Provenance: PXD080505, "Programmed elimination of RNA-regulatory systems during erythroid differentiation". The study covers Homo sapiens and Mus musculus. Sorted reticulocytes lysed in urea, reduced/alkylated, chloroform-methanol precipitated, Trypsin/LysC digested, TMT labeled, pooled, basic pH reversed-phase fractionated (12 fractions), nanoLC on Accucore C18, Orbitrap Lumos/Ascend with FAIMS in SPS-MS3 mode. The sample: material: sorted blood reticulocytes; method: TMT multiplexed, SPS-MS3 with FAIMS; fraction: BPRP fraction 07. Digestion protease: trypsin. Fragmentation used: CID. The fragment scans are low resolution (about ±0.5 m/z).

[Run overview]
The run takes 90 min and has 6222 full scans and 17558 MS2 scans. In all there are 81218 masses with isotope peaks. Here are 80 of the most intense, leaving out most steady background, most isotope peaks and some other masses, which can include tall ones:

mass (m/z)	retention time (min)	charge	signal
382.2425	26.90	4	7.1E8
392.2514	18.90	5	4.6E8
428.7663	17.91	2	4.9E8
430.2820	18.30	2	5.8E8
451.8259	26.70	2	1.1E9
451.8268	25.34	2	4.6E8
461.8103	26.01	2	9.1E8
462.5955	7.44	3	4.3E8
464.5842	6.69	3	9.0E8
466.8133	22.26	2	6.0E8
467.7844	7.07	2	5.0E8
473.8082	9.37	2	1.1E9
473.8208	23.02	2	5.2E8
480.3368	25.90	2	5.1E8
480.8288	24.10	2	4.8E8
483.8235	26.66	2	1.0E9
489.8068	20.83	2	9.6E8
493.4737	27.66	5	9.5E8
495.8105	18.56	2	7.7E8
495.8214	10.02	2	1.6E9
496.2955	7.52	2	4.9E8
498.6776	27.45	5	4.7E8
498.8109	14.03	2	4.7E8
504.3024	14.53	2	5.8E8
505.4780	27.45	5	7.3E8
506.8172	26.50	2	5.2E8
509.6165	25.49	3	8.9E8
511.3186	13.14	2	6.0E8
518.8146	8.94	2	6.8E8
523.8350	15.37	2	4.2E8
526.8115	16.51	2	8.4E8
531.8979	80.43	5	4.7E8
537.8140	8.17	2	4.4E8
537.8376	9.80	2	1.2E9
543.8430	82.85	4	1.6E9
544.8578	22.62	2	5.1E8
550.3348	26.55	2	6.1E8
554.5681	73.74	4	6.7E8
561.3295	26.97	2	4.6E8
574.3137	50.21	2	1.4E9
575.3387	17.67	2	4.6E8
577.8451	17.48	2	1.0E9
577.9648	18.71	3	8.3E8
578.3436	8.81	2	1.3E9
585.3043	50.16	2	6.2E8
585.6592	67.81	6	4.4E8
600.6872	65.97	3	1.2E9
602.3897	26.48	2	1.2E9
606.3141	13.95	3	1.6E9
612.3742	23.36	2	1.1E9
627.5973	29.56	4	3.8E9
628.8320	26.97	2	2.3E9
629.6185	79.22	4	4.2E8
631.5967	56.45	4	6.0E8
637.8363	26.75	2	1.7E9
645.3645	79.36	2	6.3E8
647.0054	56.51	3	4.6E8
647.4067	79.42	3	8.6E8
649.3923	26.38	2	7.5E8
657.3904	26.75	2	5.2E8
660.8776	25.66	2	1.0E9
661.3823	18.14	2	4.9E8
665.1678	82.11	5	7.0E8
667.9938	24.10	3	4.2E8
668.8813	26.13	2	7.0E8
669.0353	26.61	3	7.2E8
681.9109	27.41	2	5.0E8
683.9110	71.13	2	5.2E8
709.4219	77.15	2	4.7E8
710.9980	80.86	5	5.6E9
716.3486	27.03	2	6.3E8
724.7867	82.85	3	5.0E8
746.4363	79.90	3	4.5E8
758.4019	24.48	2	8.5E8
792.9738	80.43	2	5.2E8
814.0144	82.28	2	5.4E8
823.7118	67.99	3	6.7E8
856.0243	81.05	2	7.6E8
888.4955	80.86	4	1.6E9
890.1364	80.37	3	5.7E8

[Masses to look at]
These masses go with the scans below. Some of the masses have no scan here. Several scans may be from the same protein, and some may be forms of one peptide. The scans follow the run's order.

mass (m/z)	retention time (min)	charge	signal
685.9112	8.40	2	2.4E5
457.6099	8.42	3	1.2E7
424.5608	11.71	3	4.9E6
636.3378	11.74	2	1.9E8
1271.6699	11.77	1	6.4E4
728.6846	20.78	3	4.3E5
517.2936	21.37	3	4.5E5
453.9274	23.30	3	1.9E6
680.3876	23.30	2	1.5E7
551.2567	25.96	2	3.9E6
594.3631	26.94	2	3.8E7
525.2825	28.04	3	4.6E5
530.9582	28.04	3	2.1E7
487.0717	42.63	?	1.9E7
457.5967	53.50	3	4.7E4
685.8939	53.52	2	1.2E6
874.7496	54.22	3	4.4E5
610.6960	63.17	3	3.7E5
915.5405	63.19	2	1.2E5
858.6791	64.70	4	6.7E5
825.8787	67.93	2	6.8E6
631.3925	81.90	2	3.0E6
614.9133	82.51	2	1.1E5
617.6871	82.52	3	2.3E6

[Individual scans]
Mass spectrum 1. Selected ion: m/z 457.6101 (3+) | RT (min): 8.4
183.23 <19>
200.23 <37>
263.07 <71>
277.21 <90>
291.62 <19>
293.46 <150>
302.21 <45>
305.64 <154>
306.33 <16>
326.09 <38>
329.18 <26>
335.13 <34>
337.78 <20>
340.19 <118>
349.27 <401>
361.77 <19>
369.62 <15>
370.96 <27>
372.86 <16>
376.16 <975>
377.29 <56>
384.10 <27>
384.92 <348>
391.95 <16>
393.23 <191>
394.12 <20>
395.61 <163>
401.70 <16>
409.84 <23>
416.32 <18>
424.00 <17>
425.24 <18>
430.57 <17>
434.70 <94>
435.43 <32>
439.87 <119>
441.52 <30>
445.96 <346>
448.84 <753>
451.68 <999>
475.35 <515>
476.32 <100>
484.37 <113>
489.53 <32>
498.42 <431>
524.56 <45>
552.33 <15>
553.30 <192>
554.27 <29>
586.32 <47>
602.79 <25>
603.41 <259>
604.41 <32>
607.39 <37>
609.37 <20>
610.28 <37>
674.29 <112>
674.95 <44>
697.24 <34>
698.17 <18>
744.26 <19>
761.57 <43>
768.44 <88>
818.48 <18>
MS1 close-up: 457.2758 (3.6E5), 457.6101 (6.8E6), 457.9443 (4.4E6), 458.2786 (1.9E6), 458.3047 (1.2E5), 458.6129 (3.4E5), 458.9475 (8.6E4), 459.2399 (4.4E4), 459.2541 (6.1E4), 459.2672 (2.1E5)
Top hit: (tmt)-SSAQAAHIK(tmt)
Confidence in the match: probable
Other possibilities: none in contention
From: Carboxypeptidase D (Cpd, O89001)
Identified fragments: p-H2O+++ = 451.68, y1 or a2 = 376.16, y6++ = 448.84, b3 = 475.35, b8++ = 498.42, y4++ = 349.27, y5++ = 384.92, b4 = 603.41, y7++ = 484.37, b5 = 674.29, b3 13C = 476.32, y5 = 768.44, b4++ = 302.21, b4 13C = 604.41, y3-NH3 = 609.37, b5++ = 337.78

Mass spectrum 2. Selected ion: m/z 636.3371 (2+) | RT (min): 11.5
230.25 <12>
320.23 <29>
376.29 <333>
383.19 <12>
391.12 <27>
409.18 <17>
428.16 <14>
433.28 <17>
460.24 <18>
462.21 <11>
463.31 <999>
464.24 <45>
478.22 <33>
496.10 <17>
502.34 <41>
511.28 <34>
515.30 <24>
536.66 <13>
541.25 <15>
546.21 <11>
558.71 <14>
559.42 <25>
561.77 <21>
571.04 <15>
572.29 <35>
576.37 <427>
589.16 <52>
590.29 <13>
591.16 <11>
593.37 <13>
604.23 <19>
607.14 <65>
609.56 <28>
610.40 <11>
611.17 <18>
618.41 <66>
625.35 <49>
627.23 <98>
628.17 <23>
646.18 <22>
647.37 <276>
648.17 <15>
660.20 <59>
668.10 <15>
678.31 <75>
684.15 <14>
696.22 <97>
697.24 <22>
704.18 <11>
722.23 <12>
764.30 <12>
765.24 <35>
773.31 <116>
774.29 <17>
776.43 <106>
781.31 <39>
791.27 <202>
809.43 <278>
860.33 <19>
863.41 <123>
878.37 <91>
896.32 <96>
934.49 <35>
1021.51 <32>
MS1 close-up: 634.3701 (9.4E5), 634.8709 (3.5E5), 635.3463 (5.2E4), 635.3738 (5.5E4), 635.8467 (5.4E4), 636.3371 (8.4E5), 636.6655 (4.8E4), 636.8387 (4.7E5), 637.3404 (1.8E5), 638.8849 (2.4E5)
Top hit: YSSASEAISK(tmt)
Confidence in the match: secure
Other possibilities: none in contention
From: Carbonic anhydrase 1 (Ca1, P13634)
Identified fragments: y2 = 463.31, y3 = 576.37, y1 = 376.29, b8 = 809.43, y4 = 647.37, b8-H2O = 791.27, y6 = 863.41, y5 = 776.43, p-H2O++ = 627.23, b7 = 696.22, b9 = 896.32, b9-H2O = 878.37, b7-H2O = 678.31, b6-H2O = 607.14, b6 = 625.35, y2 13C = 464.24, a8 = 781.31, y7 = 934.49, y8++ = 511.28, b5-H2O = 478.22, y8 = 1021.51, b3-H2O = 320.23, b4-H2O = 391.12, y3-NH3 = 559.42, b7 13C = 697.24

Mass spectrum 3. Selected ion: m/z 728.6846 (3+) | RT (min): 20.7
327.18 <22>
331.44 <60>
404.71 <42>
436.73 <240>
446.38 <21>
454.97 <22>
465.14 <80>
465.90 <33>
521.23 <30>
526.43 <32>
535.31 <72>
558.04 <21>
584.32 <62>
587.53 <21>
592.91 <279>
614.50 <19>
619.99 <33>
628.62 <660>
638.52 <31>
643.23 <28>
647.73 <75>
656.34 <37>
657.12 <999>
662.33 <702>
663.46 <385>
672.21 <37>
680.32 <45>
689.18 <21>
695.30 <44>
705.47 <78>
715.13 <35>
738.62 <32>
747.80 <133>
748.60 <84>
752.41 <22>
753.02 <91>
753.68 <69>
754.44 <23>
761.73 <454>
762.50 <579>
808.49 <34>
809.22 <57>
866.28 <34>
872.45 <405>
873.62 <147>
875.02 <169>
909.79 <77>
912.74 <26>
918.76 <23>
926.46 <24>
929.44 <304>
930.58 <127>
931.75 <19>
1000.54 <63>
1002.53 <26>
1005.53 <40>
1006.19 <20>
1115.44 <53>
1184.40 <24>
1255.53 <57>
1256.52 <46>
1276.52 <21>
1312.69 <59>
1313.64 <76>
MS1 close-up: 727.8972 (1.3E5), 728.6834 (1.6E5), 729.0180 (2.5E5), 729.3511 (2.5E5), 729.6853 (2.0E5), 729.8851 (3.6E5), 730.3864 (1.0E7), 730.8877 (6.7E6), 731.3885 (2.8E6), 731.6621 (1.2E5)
Top hit: (tmt)-HEALQTC(cam)DAGPLPETC(cam)R
Confidence in the match: secure
Other possibilities: none in contention
From: Ectopic P granules protein 5 homolog (Epg5, Q80TA9)
Identified fragments: b10++ = 657.12, y5 = 662.33, b9++ = 628.62, b12++ = 761.73, y7 = 872.45, y5 13C = 663.46, y8 = 929.44, b8++ = 592.91, y7++ = 436.73, b14++ = 875.02, y7 13C = 873.62, y8 13C = 930.58, y13++ or b12-H2O++ = 753.02, b11++ = 705.47, b7++ = 535.31, y9 = 1000.54, b10 = 1312.69, b9 = 1255.53, b9 13C = 1256.52, b16++ = 1005.53, b5 = 808.49, y11++ = 638.52

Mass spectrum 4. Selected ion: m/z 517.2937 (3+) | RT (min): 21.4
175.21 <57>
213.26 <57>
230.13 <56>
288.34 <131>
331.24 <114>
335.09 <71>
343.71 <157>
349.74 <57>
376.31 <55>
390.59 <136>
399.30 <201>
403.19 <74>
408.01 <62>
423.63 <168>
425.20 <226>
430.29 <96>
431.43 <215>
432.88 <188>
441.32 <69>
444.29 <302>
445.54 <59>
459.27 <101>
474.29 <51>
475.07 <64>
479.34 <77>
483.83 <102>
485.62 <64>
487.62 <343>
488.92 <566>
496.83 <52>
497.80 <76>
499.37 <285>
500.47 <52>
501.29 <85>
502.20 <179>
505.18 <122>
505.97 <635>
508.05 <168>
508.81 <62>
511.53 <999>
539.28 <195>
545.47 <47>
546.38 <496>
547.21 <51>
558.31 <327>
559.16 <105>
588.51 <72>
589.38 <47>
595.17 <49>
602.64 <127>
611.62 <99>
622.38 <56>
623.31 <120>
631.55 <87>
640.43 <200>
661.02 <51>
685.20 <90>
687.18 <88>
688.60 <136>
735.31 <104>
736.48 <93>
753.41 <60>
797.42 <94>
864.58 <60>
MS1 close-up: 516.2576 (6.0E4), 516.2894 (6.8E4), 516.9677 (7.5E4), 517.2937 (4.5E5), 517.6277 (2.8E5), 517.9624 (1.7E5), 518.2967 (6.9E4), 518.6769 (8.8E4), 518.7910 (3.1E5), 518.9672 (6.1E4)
Top hit: (tmt)-TLNQQ(-nh3)LTNHIR
Confidence in the match: uncertain
Other possibilities: (tmt)-TLNQ(-nh3)QLTNHIR [outside chance]
From: Dynamin-2 (Dnm2, P39054), if the peptide is right
Identified fragments (best match): p-H2O+++ = 511.53, b3 = 558.31, b2 = 444.29, y3 = 425.20, b5++ = 399.30, y5 = 640.43, y4 = 539.28, y7++ = 432.88, b10++ = 688.60, y2 = 288.34, b1 = 331.24, b3 13C = 559.16, b5 = 797.42, y7 = 864.58, y6 = 753.41, y3++ = 213.26, y1 = 175.21, y5-H2O = 622.38, y8++ = 496.83

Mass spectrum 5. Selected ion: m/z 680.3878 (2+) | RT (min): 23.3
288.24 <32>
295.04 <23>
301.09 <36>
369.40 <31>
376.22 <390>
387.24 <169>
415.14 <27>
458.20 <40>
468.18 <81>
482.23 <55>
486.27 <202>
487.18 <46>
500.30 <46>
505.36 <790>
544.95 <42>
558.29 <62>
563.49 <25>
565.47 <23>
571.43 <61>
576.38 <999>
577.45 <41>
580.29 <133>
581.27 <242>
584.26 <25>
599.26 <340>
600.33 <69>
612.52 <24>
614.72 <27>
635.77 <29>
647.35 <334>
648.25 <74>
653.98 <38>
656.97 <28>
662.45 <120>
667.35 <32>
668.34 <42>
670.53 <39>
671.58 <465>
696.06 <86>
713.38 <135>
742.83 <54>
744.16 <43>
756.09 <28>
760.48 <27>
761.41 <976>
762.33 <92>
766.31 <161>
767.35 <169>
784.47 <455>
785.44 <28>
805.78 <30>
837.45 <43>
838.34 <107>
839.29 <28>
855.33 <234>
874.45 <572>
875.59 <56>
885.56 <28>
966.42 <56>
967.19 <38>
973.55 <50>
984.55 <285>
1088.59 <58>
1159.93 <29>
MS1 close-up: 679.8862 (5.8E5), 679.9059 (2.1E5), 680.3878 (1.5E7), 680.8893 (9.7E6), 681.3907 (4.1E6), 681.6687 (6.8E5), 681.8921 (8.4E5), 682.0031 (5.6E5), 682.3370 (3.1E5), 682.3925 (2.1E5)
Top hit: VTADVINAAEK(tmt)
Confidence in the match: secure
Other possibilities: none in contention
From: D-3-phosphoglycerate dehydrogenase (Phgdh, Q61753)
Identified fragments: y3 = 576.38, y5 = 761.41, y2 = 505.36, y6 = 874.45, p-H2O++ = 671.58, b8 = 784.47, y1 = 376.22, b6 = 599.26, y4 = 647.35, b10 = 984.55, b6-H2O = 581.27, b9 = 855.33, b5 = 486.27, b4 = 387.24, b8-NH3 = 767.35, b8-H2O = 766.31, b7 = 713.38, y9++ = 580.29, b9-NH3 = 838.34, y5 13C = 762.33, b5-H2O = 468.18, y4 13C = 648.25, b6 13C = 600.33, y3-H2O = 558.29, y8 = 1088.59, y6 13C = 875.59, b10-H2O = 966.42, y7 = 973.55, b5 13C = 487.18, b9-H2O = 837.45, y8++ = 544.95, y3 13C = 577.45, b9-NH3 13C = 839.29, b8 13C = 785.44

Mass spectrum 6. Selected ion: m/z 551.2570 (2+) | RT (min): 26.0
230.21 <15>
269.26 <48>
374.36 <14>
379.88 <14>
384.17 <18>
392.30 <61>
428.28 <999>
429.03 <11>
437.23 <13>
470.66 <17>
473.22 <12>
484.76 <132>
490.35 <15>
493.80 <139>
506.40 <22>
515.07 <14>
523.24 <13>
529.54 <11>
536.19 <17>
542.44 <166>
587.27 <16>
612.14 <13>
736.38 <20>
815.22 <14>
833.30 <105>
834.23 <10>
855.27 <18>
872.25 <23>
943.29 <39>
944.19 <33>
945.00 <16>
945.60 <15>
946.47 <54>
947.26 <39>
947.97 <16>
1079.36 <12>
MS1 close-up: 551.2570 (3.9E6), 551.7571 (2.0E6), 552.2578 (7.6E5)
Top hit: (tmt)-GSVNMDLD plus a sodium ion in place of a proton (+21.982 Da), site not determined
Confidence in the match: probable
Other possibilities: none in contention
From: Heat shock protein 105 kDa (Hsph1, Q61699)
Identified fragments: p-H2O++ = 542.44, b6 = 833.30, b7 = 946.47, y2 = 269.26, b6 13C = 834.23

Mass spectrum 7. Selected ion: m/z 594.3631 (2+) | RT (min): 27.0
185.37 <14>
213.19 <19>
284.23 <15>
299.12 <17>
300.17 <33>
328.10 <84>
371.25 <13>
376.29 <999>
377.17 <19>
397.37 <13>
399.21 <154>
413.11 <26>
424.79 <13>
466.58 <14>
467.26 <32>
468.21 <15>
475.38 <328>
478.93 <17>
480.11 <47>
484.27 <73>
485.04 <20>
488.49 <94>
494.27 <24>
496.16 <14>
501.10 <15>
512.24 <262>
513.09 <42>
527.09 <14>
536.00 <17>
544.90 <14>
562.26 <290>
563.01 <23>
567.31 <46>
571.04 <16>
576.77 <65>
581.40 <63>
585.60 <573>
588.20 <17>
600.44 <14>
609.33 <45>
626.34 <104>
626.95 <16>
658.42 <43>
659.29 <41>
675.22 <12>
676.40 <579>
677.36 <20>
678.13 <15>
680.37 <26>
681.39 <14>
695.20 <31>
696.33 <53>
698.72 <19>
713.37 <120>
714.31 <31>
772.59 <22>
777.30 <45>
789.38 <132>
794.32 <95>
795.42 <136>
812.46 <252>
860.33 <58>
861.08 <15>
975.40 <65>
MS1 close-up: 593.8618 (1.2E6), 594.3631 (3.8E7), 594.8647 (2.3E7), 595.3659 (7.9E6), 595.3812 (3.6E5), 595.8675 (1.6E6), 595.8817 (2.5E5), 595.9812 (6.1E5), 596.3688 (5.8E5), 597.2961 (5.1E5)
Top hit: VLDALNSVK(tmt)
Confidence in the match: secure
Other possibilities: none in contention
From: Carbonic anhydrase 1 (Ca1, P13634)
Identified fragments: y1 = 376.29, y4 = 676.40, p-H2O++ = 585.60, y2 = 475.38, y3 = 562.26, b5 = 512.24, b8 = 812.46, b4 = 399.21, b8-NH3 = 795.42, y5 = 789.38, b7 = 713.37, b6 = 626.34, b8-H2O = 794.32, y7++ = 488.49, b3 = 328.10, a5 = 484.27, b7-NH3 = 696.33, b6-NH3 = 609.33, y4-H2O = 658.42, b5 13C = 513.09, a3 = 300.17, b7 13C = 714.31, b5-H2O = 494.27, y5-NH3 = 772.59, y4 13C = 677.36, y1 13C = 377.17

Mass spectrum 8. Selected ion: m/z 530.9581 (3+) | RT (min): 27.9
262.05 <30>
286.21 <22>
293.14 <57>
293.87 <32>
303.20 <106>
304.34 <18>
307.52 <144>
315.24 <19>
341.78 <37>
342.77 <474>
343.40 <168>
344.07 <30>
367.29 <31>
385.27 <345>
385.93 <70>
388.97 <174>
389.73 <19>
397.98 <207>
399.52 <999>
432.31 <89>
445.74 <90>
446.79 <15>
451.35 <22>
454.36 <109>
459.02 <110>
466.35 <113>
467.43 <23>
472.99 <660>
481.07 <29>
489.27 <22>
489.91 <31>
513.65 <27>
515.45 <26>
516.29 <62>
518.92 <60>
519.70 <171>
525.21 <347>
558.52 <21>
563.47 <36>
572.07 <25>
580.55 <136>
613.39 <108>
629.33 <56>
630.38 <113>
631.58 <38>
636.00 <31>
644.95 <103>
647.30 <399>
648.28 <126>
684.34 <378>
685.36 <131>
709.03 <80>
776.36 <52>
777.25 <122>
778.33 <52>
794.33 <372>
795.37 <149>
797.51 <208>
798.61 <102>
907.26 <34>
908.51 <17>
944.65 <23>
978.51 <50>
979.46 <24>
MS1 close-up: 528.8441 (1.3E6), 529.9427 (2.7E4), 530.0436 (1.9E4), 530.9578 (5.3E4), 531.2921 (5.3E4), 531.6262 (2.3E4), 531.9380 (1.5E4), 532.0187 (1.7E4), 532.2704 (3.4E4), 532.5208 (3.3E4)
Top hit: (tmt)-HVFAIFNTEQR
Confidence in the match: uncertain
Other possibilities: (tmt)-HVFALFNTEQR [uncertain]
From: Dynamin-2 (Dnm2, P39054) (or a close relative)
Identified fragments (best match): b5++ = 399.52, b6++ = 472.99, b4++ = 342.77, y5 = 647.30, b4 = 684.34, y6 = 794.33, p-H2O+++ = 525.21, b5 = 797.51, y6++ = 397.98, y6 13C = 795.37, b3++ = 307.52, b8++ = 580.55, b4 13C = 685.36, y5 13C = 648.28, b2 = 466.35, y7++ = 454.36, b3 = 613.39, y2 = 303.20, b9++ = 644.95, b5 13C = 798.61, y3 = 432.31, b10++ = 709.03, y4-NH3 = 516.29, y5-H2O = 629.33, y6-H2O = 776.36, y8 = 978.51, y9++ = 563.47, y8++ = 489.91, b1 = 367.29, y8 13C = 979.46, b6 = 944.65, b2 13C = 467.43, y2-NH3 = 286.21

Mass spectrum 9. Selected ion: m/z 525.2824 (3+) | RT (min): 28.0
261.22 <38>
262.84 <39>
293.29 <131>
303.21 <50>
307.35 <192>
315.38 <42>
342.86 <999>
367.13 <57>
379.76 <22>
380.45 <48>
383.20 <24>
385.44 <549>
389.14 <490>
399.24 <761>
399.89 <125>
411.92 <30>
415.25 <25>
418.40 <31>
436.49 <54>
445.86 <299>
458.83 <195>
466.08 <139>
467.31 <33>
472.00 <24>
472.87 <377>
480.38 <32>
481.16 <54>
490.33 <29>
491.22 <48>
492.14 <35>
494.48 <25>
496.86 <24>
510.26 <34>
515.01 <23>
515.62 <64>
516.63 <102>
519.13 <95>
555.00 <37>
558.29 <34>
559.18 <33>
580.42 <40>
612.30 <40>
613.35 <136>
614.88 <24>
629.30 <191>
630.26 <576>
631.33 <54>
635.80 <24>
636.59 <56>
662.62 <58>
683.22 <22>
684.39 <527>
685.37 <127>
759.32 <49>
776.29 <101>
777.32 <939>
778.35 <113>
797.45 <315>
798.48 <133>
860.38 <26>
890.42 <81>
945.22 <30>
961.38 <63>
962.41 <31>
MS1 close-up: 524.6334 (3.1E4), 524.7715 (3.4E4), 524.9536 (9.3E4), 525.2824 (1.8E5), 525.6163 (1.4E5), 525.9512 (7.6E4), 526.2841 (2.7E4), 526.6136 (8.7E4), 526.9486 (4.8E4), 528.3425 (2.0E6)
Top hit: (tmt)-HVFAIFN(-nh3)TEQR
Confidence in the match: uncertain
Other possibilities: (tmt)-HVFAIFNTEQ(-nh3)R [outside chance]
From: Dynamin-2 (Dnm2, P39054) (or a close relative), if the peptide is right
Identified fragments (best match): b4++ = 342.86, y6 = 777.32, b5++ = 399.24, y5 = 630.26, b4 = 684.39, y6++ = 389.14, b6++ = 472.87, b5 = 797.45, y7++ = 445.86, b3++ or y5-NH3++ = 307.35, b3 = 613.35, b5 13C = 798.48, b4 13C = 685.37, y6 13C = 778.35, y7 = 890.42, y8 = 961.38, b1 = 367.13, y5 13C = 631.33, y2 = 303.21, y5-H2O = 612.30, y8 13C = 962.41

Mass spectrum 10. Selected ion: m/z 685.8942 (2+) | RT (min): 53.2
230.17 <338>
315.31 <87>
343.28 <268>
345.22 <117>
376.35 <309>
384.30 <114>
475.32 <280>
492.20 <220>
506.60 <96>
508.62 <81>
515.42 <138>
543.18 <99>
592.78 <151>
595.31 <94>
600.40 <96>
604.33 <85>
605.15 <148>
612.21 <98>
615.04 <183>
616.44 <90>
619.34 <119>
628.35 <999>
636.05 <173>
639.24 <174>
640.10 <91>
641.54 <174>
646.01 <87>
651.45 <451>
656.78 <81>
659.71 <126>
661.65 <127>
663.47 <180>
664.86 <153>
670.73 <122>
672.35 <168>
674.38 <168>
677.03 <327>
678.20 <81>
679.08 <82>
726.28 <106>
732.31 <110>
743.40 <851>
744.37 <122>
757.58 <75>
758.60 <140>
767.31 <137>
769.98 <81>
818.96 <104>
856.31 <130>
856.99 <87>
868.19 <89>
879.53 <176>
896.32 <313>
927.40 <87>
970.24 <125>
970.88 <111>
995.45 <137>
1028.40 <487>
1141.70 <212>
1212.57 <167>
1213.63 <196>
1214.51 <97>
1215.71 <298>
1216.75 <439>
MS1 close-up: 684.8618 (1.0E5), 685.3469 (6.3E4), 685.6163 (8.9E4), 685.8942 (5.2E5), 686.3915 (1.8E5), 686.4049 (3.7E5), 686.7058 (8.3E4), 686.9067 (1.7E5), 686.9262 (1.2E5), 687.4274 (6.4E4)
Top hit: (tmt)-ITALDLNPER
Confidence in the match: probable
Other possibilities: (tmt)-DFFQEVK(tmt) [outside chance]
From: Autophagy-related protein 16-1 (Atg16l1, Q8C0J2)
Identified fragments (best match): y5 = 628.35, y6 or b5 = 743.40, y9 = 1028.40, p-H2O++ = 677.03, b1 = 343.28, b3 = 515.42, y7 = 856.31, y6-NH3 = 726.28, a4 = 600.40, y8 = 927.40, a1 = 315.31

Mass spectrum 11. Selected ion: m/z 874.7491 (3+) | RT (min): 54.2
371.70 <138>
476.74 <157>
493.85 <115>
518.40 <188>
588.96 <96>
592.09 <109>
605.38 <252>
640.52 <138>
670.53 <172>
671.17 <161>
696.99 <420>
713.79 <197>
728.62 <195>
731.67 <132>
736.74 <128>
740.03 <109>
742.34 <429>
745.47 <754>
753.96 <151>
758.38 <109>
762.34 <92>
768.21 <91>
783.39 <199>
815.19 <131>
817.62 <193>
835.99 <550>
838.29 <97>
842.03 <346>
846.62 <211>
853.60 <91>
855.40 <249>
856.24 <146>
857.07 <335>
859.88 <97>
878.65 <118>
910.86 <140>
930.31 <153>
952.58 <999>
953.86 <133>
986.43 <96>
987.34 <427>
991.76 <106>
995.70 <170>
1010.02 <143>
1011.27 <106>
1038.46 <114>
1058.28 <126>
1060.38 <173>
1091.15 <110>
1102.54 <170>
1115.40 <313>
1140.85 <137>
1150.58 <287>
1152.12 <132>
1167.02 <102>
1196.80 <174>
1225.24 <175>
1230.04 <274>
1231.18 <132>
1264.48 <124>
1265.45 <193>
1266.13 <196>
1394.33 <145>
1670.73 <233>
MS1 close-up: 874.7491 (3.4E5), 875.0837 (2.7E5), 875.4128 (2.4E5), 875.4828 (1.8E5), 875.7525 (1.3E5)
Top hit: (tmt)-PTMADELYDQNYPIHSVEDR
Confidence in the match: probable
Other possibilities: (tmt)-PTMADELYNQDYPIHSVEDR [outside chance]
Identified fragments (best match): y8 = 952.58, b5 = 745.47, b12++ = 835.99, y6 = 742.34, b7 = 987.34, b10++ = 696.99, y9 = 1115.40, b8 = 1150.58, y5 = 605.38, y7 = 855.40, b12 = 1670.73, b9 = 1265.45, y4 = 518.40, b17++ = 1102.54, y8++ = 476.74, y7 13C = 856.24, y6++ = 371.70, y12++ = 736.74, b18++ = 1167.02

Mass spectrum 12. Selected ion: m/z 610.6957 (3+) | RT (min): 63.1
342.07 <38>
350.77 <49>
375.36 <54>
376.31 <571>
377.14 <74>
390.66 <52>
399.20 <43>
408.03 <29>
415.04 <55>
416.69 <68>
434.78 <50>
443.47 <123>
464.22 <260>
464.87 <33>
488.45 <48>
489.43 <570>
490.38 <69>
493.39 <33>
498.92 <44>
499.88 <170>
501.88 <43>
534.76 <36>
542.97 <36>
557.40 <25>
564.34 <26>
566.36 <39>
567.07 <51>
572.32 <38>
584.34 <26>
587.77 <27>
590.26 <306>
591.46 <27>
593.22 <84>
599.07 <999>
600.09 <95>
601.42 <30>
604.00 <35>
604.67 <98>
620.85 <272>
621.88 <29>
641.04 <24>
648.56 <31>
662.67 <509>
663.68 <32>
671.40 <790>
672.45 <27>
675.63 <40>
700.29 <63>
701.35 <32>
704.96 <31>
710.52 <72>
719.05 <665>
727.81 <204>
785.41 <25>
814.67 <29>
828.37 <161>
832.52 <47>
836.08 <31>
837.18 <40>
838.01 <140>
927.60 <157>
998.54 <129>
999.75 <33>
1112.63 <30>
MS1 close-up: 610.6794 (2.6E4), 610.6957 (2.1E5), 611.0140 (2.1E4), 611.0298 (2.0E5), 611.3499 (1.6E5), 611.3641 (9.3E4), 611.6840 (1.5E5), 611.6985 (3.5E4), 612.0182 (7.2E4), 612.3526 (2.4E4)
Top hit: (tmt)-LQDLEVANQTLK(tmt)
Confidence in the match: secure
Other possibilities: none in contention
From: Autophagy-related protein 16-1 (Atg16l1, Q8C0J2)
Identified fragments: b10++ = 671.40, b11-H2O++ = 719.05, y1 = 376.31, y2 = 489.43, b10-H2O++ = 662.67, y3 = 590.26, b9++ = 620.85, b6++ = 464.22, b11++ = 727.81, b7++ = 499.88, b5 = 828.37, b6 = 927.60, b7 = 998.54, y6-H2O++ or a2 = 443.47, p-H2O+++ = 604.67, y1 13C = 377.14, y2 13C = 490.38, y5 = 832.52, y7++ = 501.88, y8++ = 566.36, b8 = 1112.63

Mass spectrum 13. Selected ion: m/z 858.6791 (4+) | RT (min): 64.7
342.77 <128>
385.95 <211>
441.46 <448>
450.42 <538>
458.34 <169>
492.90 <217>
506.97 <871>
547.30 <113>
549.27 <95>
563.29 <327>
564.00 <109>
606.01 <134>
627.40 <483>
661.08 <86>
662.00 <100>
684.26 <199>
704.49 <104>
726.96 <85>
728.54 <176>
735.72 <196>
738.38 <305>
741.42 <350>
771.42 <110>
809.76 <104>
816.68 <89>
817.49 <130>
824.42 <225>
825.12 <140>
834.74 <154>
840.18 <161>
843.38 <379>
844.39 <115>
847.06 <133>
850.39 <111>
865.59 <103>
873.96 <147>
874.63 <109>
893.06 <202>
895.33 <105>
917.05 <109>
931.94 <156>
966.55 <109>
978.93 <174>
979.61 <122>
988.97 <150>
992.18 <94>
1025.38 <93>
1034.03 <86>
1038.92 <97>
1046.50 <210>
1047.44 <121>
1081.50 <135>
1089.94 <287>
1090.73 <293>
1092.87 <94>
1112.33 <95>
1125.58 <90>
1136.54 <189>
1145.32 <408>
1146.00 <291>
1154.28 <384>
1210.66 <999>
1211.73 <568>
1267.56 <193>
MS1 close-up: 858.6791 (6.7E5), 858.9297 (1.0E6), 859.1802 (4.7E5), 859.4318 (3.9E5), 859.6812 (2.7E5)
Top hit: (tmt)-LFGHSQLLQSDDDVGDHQPFANAHDVLAR
Confidence in the match: secure
Other possibilities: none in contention
From: Transmembrane protein 9B (Tmem9b, Q9JJR8)
Identified fragments: y11 = 1210.66, b7++ = 506.97, y11 13C = 1211.73, b6++ = 450.42, b9++ = 627.40, y21++ = 1154.28, b13++ = 843.38, b18+++ = 741.42, b8++ = 563.29, y13++ = 738.38, y20++ = 1089.94, y15++ = 824.42, y19++ = 1046.50, b14++ = 893.06, b4 = 684.26, y23++ = 1267.56, b11++ = 728.54, b16++ = 978.93, y4 = 458.34, y17++ = 931.94, y18++ = 988.97, y16++ = 873.96, y11++ = 606.01, b4++ = 342.77, b3 = 547.30, b5 = 771.42, y9 = 966.55, y25+++ = 917.05, y8 = 895.33, b8 = 1125.58

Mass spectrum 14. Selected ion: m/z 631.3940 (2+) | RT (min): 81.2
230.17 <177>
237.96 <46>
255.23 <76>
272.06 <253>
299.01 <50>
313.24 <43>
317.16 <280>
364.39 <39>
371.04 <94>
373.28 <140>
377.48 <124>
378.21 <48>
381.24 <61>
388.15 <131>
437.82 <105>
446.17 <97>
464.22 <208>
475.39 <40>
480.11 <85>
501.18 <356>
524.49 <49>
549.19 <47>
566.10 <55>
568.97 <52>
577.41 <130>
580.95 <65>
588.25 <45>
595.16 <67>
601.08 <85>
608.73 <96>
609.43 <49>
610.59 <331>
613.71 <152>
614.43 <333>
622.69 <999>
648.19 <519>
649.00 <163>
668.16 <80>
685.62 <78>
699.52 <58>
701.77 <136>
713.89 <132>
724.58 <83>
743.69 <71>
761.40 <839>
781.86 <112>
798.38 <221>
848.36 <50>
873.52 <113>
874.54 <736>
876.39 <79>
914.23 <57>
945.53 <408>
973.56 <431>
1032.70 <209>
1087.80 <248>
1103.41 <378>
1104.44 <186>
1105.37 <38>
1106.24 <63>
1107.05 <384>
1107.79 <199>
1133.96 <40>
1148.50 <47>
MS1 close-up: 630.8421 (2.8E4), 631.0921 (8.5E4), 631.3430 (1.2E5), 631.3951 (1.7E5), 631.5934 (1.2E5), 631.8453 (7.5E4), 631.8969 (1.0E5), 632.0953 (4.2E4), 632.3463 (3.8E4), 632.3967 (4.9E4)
Top hit: (tmt)-SFLALLVNR
Confidence in the match: secure
Other possibilities: none in contention
From: Ectopic P granules protein 5 homolog (Epg5, Q80TA9)
Identified fragments: p-H2O++ = 622.69, b5 = 761.40, b6 = 874.54, b7 = 973.56, y8 = 945.53, y4 = 501.18, y5 = 614.43, b1 = 317.16, y2-NH3 = 272.06, y7 = 798.38, b2 = 464.22, y3 = 388.15, b3 = 577.41, b2-H2O = 446.17, a3 = 549.19

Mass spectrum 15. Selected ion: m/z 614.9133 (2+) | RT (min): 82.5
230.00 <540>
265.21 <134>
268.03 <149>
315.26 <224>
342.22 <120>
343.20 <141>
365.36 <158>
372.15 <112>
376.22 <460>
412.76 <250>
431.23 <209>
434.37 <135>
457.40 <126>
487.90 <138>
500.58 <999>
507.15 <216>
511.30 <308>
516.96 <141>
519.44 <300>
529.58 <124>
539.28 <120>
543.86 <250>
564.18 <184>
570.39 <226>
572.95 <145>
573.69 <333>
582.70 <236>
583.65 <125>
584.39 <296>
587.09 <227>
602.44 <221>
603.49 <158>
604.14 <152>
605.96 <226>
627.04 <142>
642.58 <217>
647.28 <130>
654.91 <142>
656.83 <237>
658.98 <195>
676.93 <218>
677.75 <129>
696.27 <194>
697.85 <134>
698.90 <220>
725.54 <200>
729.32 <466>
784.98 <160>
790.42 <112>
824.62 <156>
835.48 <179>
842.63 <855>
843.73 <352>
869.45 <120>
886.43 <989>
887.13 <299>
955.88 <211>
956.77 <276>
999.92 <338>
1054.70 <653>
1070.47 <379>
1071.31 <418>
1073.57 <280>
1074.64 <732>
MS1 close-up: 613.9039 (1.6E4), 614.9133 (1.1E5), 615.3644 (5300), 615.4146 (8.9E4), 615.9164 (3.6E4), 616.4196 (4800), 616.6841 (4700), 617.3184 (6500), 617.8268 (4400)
Top hit: (tmt)-LSLVSLLVR
Confidence in the match: secure
Other possibilities: none in contention
From: RIKEN cDNA 2410002F23 gene (2410002F23Rik, Q3TE80)
Identified fragments: y4 = 500.58, y8 = 886.43, b6 = 842.63, b8 = 1054.70, b5 = 729.32, b6 13C = 843.73, p-H2O++ = 605.96, y5-NH3 = 570.39, a1 = 315.26, b4 = 642.58, b6-H2O = 824.62, b1 = 343.20

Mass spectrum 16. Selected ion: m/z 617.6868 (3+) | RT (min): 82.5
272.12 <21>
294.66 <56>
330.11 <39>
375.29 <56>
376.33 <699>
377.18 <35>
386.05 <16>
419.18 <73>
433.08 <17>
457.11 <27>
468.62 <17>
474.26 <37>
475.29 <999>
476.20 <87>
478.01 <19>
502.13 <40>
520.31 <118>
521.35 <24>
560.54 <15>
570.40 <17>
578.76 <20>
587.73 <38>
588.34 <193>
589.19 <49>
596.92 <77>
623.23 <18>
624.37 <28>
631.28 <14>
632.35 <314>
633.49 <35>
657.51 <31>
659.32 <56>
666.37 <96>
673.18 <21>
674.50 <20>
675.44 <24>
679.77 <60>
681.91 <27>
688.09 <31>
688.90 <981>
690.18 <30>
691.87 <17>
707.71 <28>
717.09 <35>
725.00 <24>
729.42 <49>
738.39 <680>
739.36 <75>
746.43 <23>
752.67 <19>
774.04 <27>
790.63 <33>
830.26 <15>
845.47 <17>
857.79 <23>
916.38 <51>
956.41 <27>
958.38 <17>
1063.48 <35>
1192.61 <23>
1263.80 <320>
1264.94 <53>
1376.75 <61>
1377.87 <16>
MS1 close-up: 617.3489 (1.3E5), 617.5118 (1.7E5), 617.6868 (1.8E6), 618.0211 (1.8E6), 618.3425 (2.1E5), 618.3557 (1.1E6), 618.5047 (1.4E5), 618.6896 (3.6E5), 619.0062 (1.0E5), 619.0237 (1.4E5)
Top hit: TGLFTPDLAFEAIVK(tmt)
Confidence in the match: secure
Other possibilities: none in contention
From: Dynamin-2 (Dnm2, P39054)
Identified fragments: y2 = 475.29, b13++ = 688.90, y1 = 376.33, b14++ = 738.39, b12 = 1263.80, b12++ = 632.35, y3 = 588.34, b5 = 520.31, y10++ = 666.37, y2 13C = 476.20, b11++ = 596.92, b4 = 419.18, b13 = 1376.75, b13-H2O++ = 679.77, y4 = 659.32, y3++ = 294.66, b12 13C = 1264.94, b9 = 916.38, b14-H2O++ = 729.42, y3 13C = 589.19, b5-H2O = 502.13, y11++ = 717.09, y1 13C = 377.18, b10 = 1063.48, y12++ = 790.63, b5 13C = 521.35, b11 = 1192.61, b3 = 272.12, b8 = 845.47, b13 13C = 1377.87

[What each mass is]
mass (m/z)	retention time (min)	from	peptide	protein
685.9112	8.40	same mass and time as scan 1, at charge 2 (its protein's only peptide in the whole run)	(tmt)-SSAQAAHIK(tmt)	Cpd (rests on one peptide)
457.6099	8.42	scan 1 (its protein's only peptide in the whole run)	(tmt)-SSAQAAHIK(tmt)	Cpd (rests on one peptide)
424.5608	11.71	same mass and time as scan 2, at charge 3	YSSASEAISK(tmt)	Ca1
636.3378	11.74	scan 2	YSSASEAISK(tmt)	Ca1
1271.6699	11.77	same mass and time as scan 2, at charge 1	YSSASEAISK(tmt)	Ca1
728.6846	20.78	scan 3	(tmt)-HEALQTC(cam)DAGPLPETC(cam)R	Epg5
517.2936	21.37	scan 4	(tmt)-TLNQQ(-nh3)LTNHIR (only a guess)	Dnm2, if the peptide is right
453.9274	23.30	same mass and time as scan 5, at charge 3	VTADVINAAEK(tmt)	Phgdh
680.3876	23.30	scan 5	VTADVINAAEK(tmt)	Phgdh
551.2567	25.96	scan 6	(tmt)-GSVNMDLD and a sodium ion in place of a proton (+21.982 Da), position not fixed by the fragments	Hsph1
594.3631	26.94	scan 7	VLDALNSVK(tmt)	Ca1
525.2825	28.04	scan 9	(tmt)-HVFAIFN(-nh3)TEQR (only a guess)	Dnm2 (or a close relative), if the peptide is right
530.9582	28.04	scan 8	(tmt)-HVFAIFNTEQR (I or L uncertain)	Dnm2 (or a close relative)
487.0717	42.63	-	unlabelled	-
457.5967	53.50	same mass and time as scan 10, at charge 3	(tmt)-ITALDLNPER	Atg16l1
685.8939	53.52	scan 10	(tmt)-ITALDLNPER	Atg16l1
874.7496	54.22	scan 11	(tmt)-PTMADELYDQNYPIHSVEDR	-
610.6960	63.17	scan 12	(tmt)-LQDLEVANQTLK(tmt)	Atg16l1
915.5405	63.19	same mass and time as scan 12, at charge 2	(tmt)-LQDLEVANQTLK(tmt)	Atg16l1
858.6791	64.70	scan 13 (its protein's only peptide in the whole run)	(tmt)-LFGHSQLLQSDDDVGDHQPFANAHDVLAR	Tmem9b (rests on one peptide)
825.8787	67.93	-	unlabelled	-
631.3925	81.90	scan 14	(tmt)-SFLALLVNR	Epg5
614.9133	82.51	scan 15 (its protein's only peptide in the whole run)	(tmt)-LSLVSLLVR	RIKEN cDNA 2410002F23 gene (Q3TE80) (rests on one peptide)
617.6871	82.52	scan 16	TGLFTPDLAFEAIVK(tmt)	Dnm2

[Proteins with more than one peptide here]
- Scans 2 and 7: 2 peptides of Carbonic anhydrase 1 (Ca1, P13634). These scans cover residues 129-138 and 161-169 of its 261 residues.
- Scans 3 and 14: 2 peptides of Ectopic P granules protein 5 homolog (Epg5, Q80TA9). These scans cover residues 25-41 and 2552-2560 of its 2572 residues.
- Scans 8 and 16: 2 peptides of Dynamin-2 (Dnm2, P39054). These scans cover residues 400-414 and 584-594 of its 870 residues. 1 of the peptides could also come from a close relative. Scans 4 and 9 may belong here too.
- Scans 10 and 12: 2 peptides of Autophagy-related protein 16-1 (Atg16l1, Q8C0J2). These scans cover residues 152-163 and 491-500 of its 607 residues.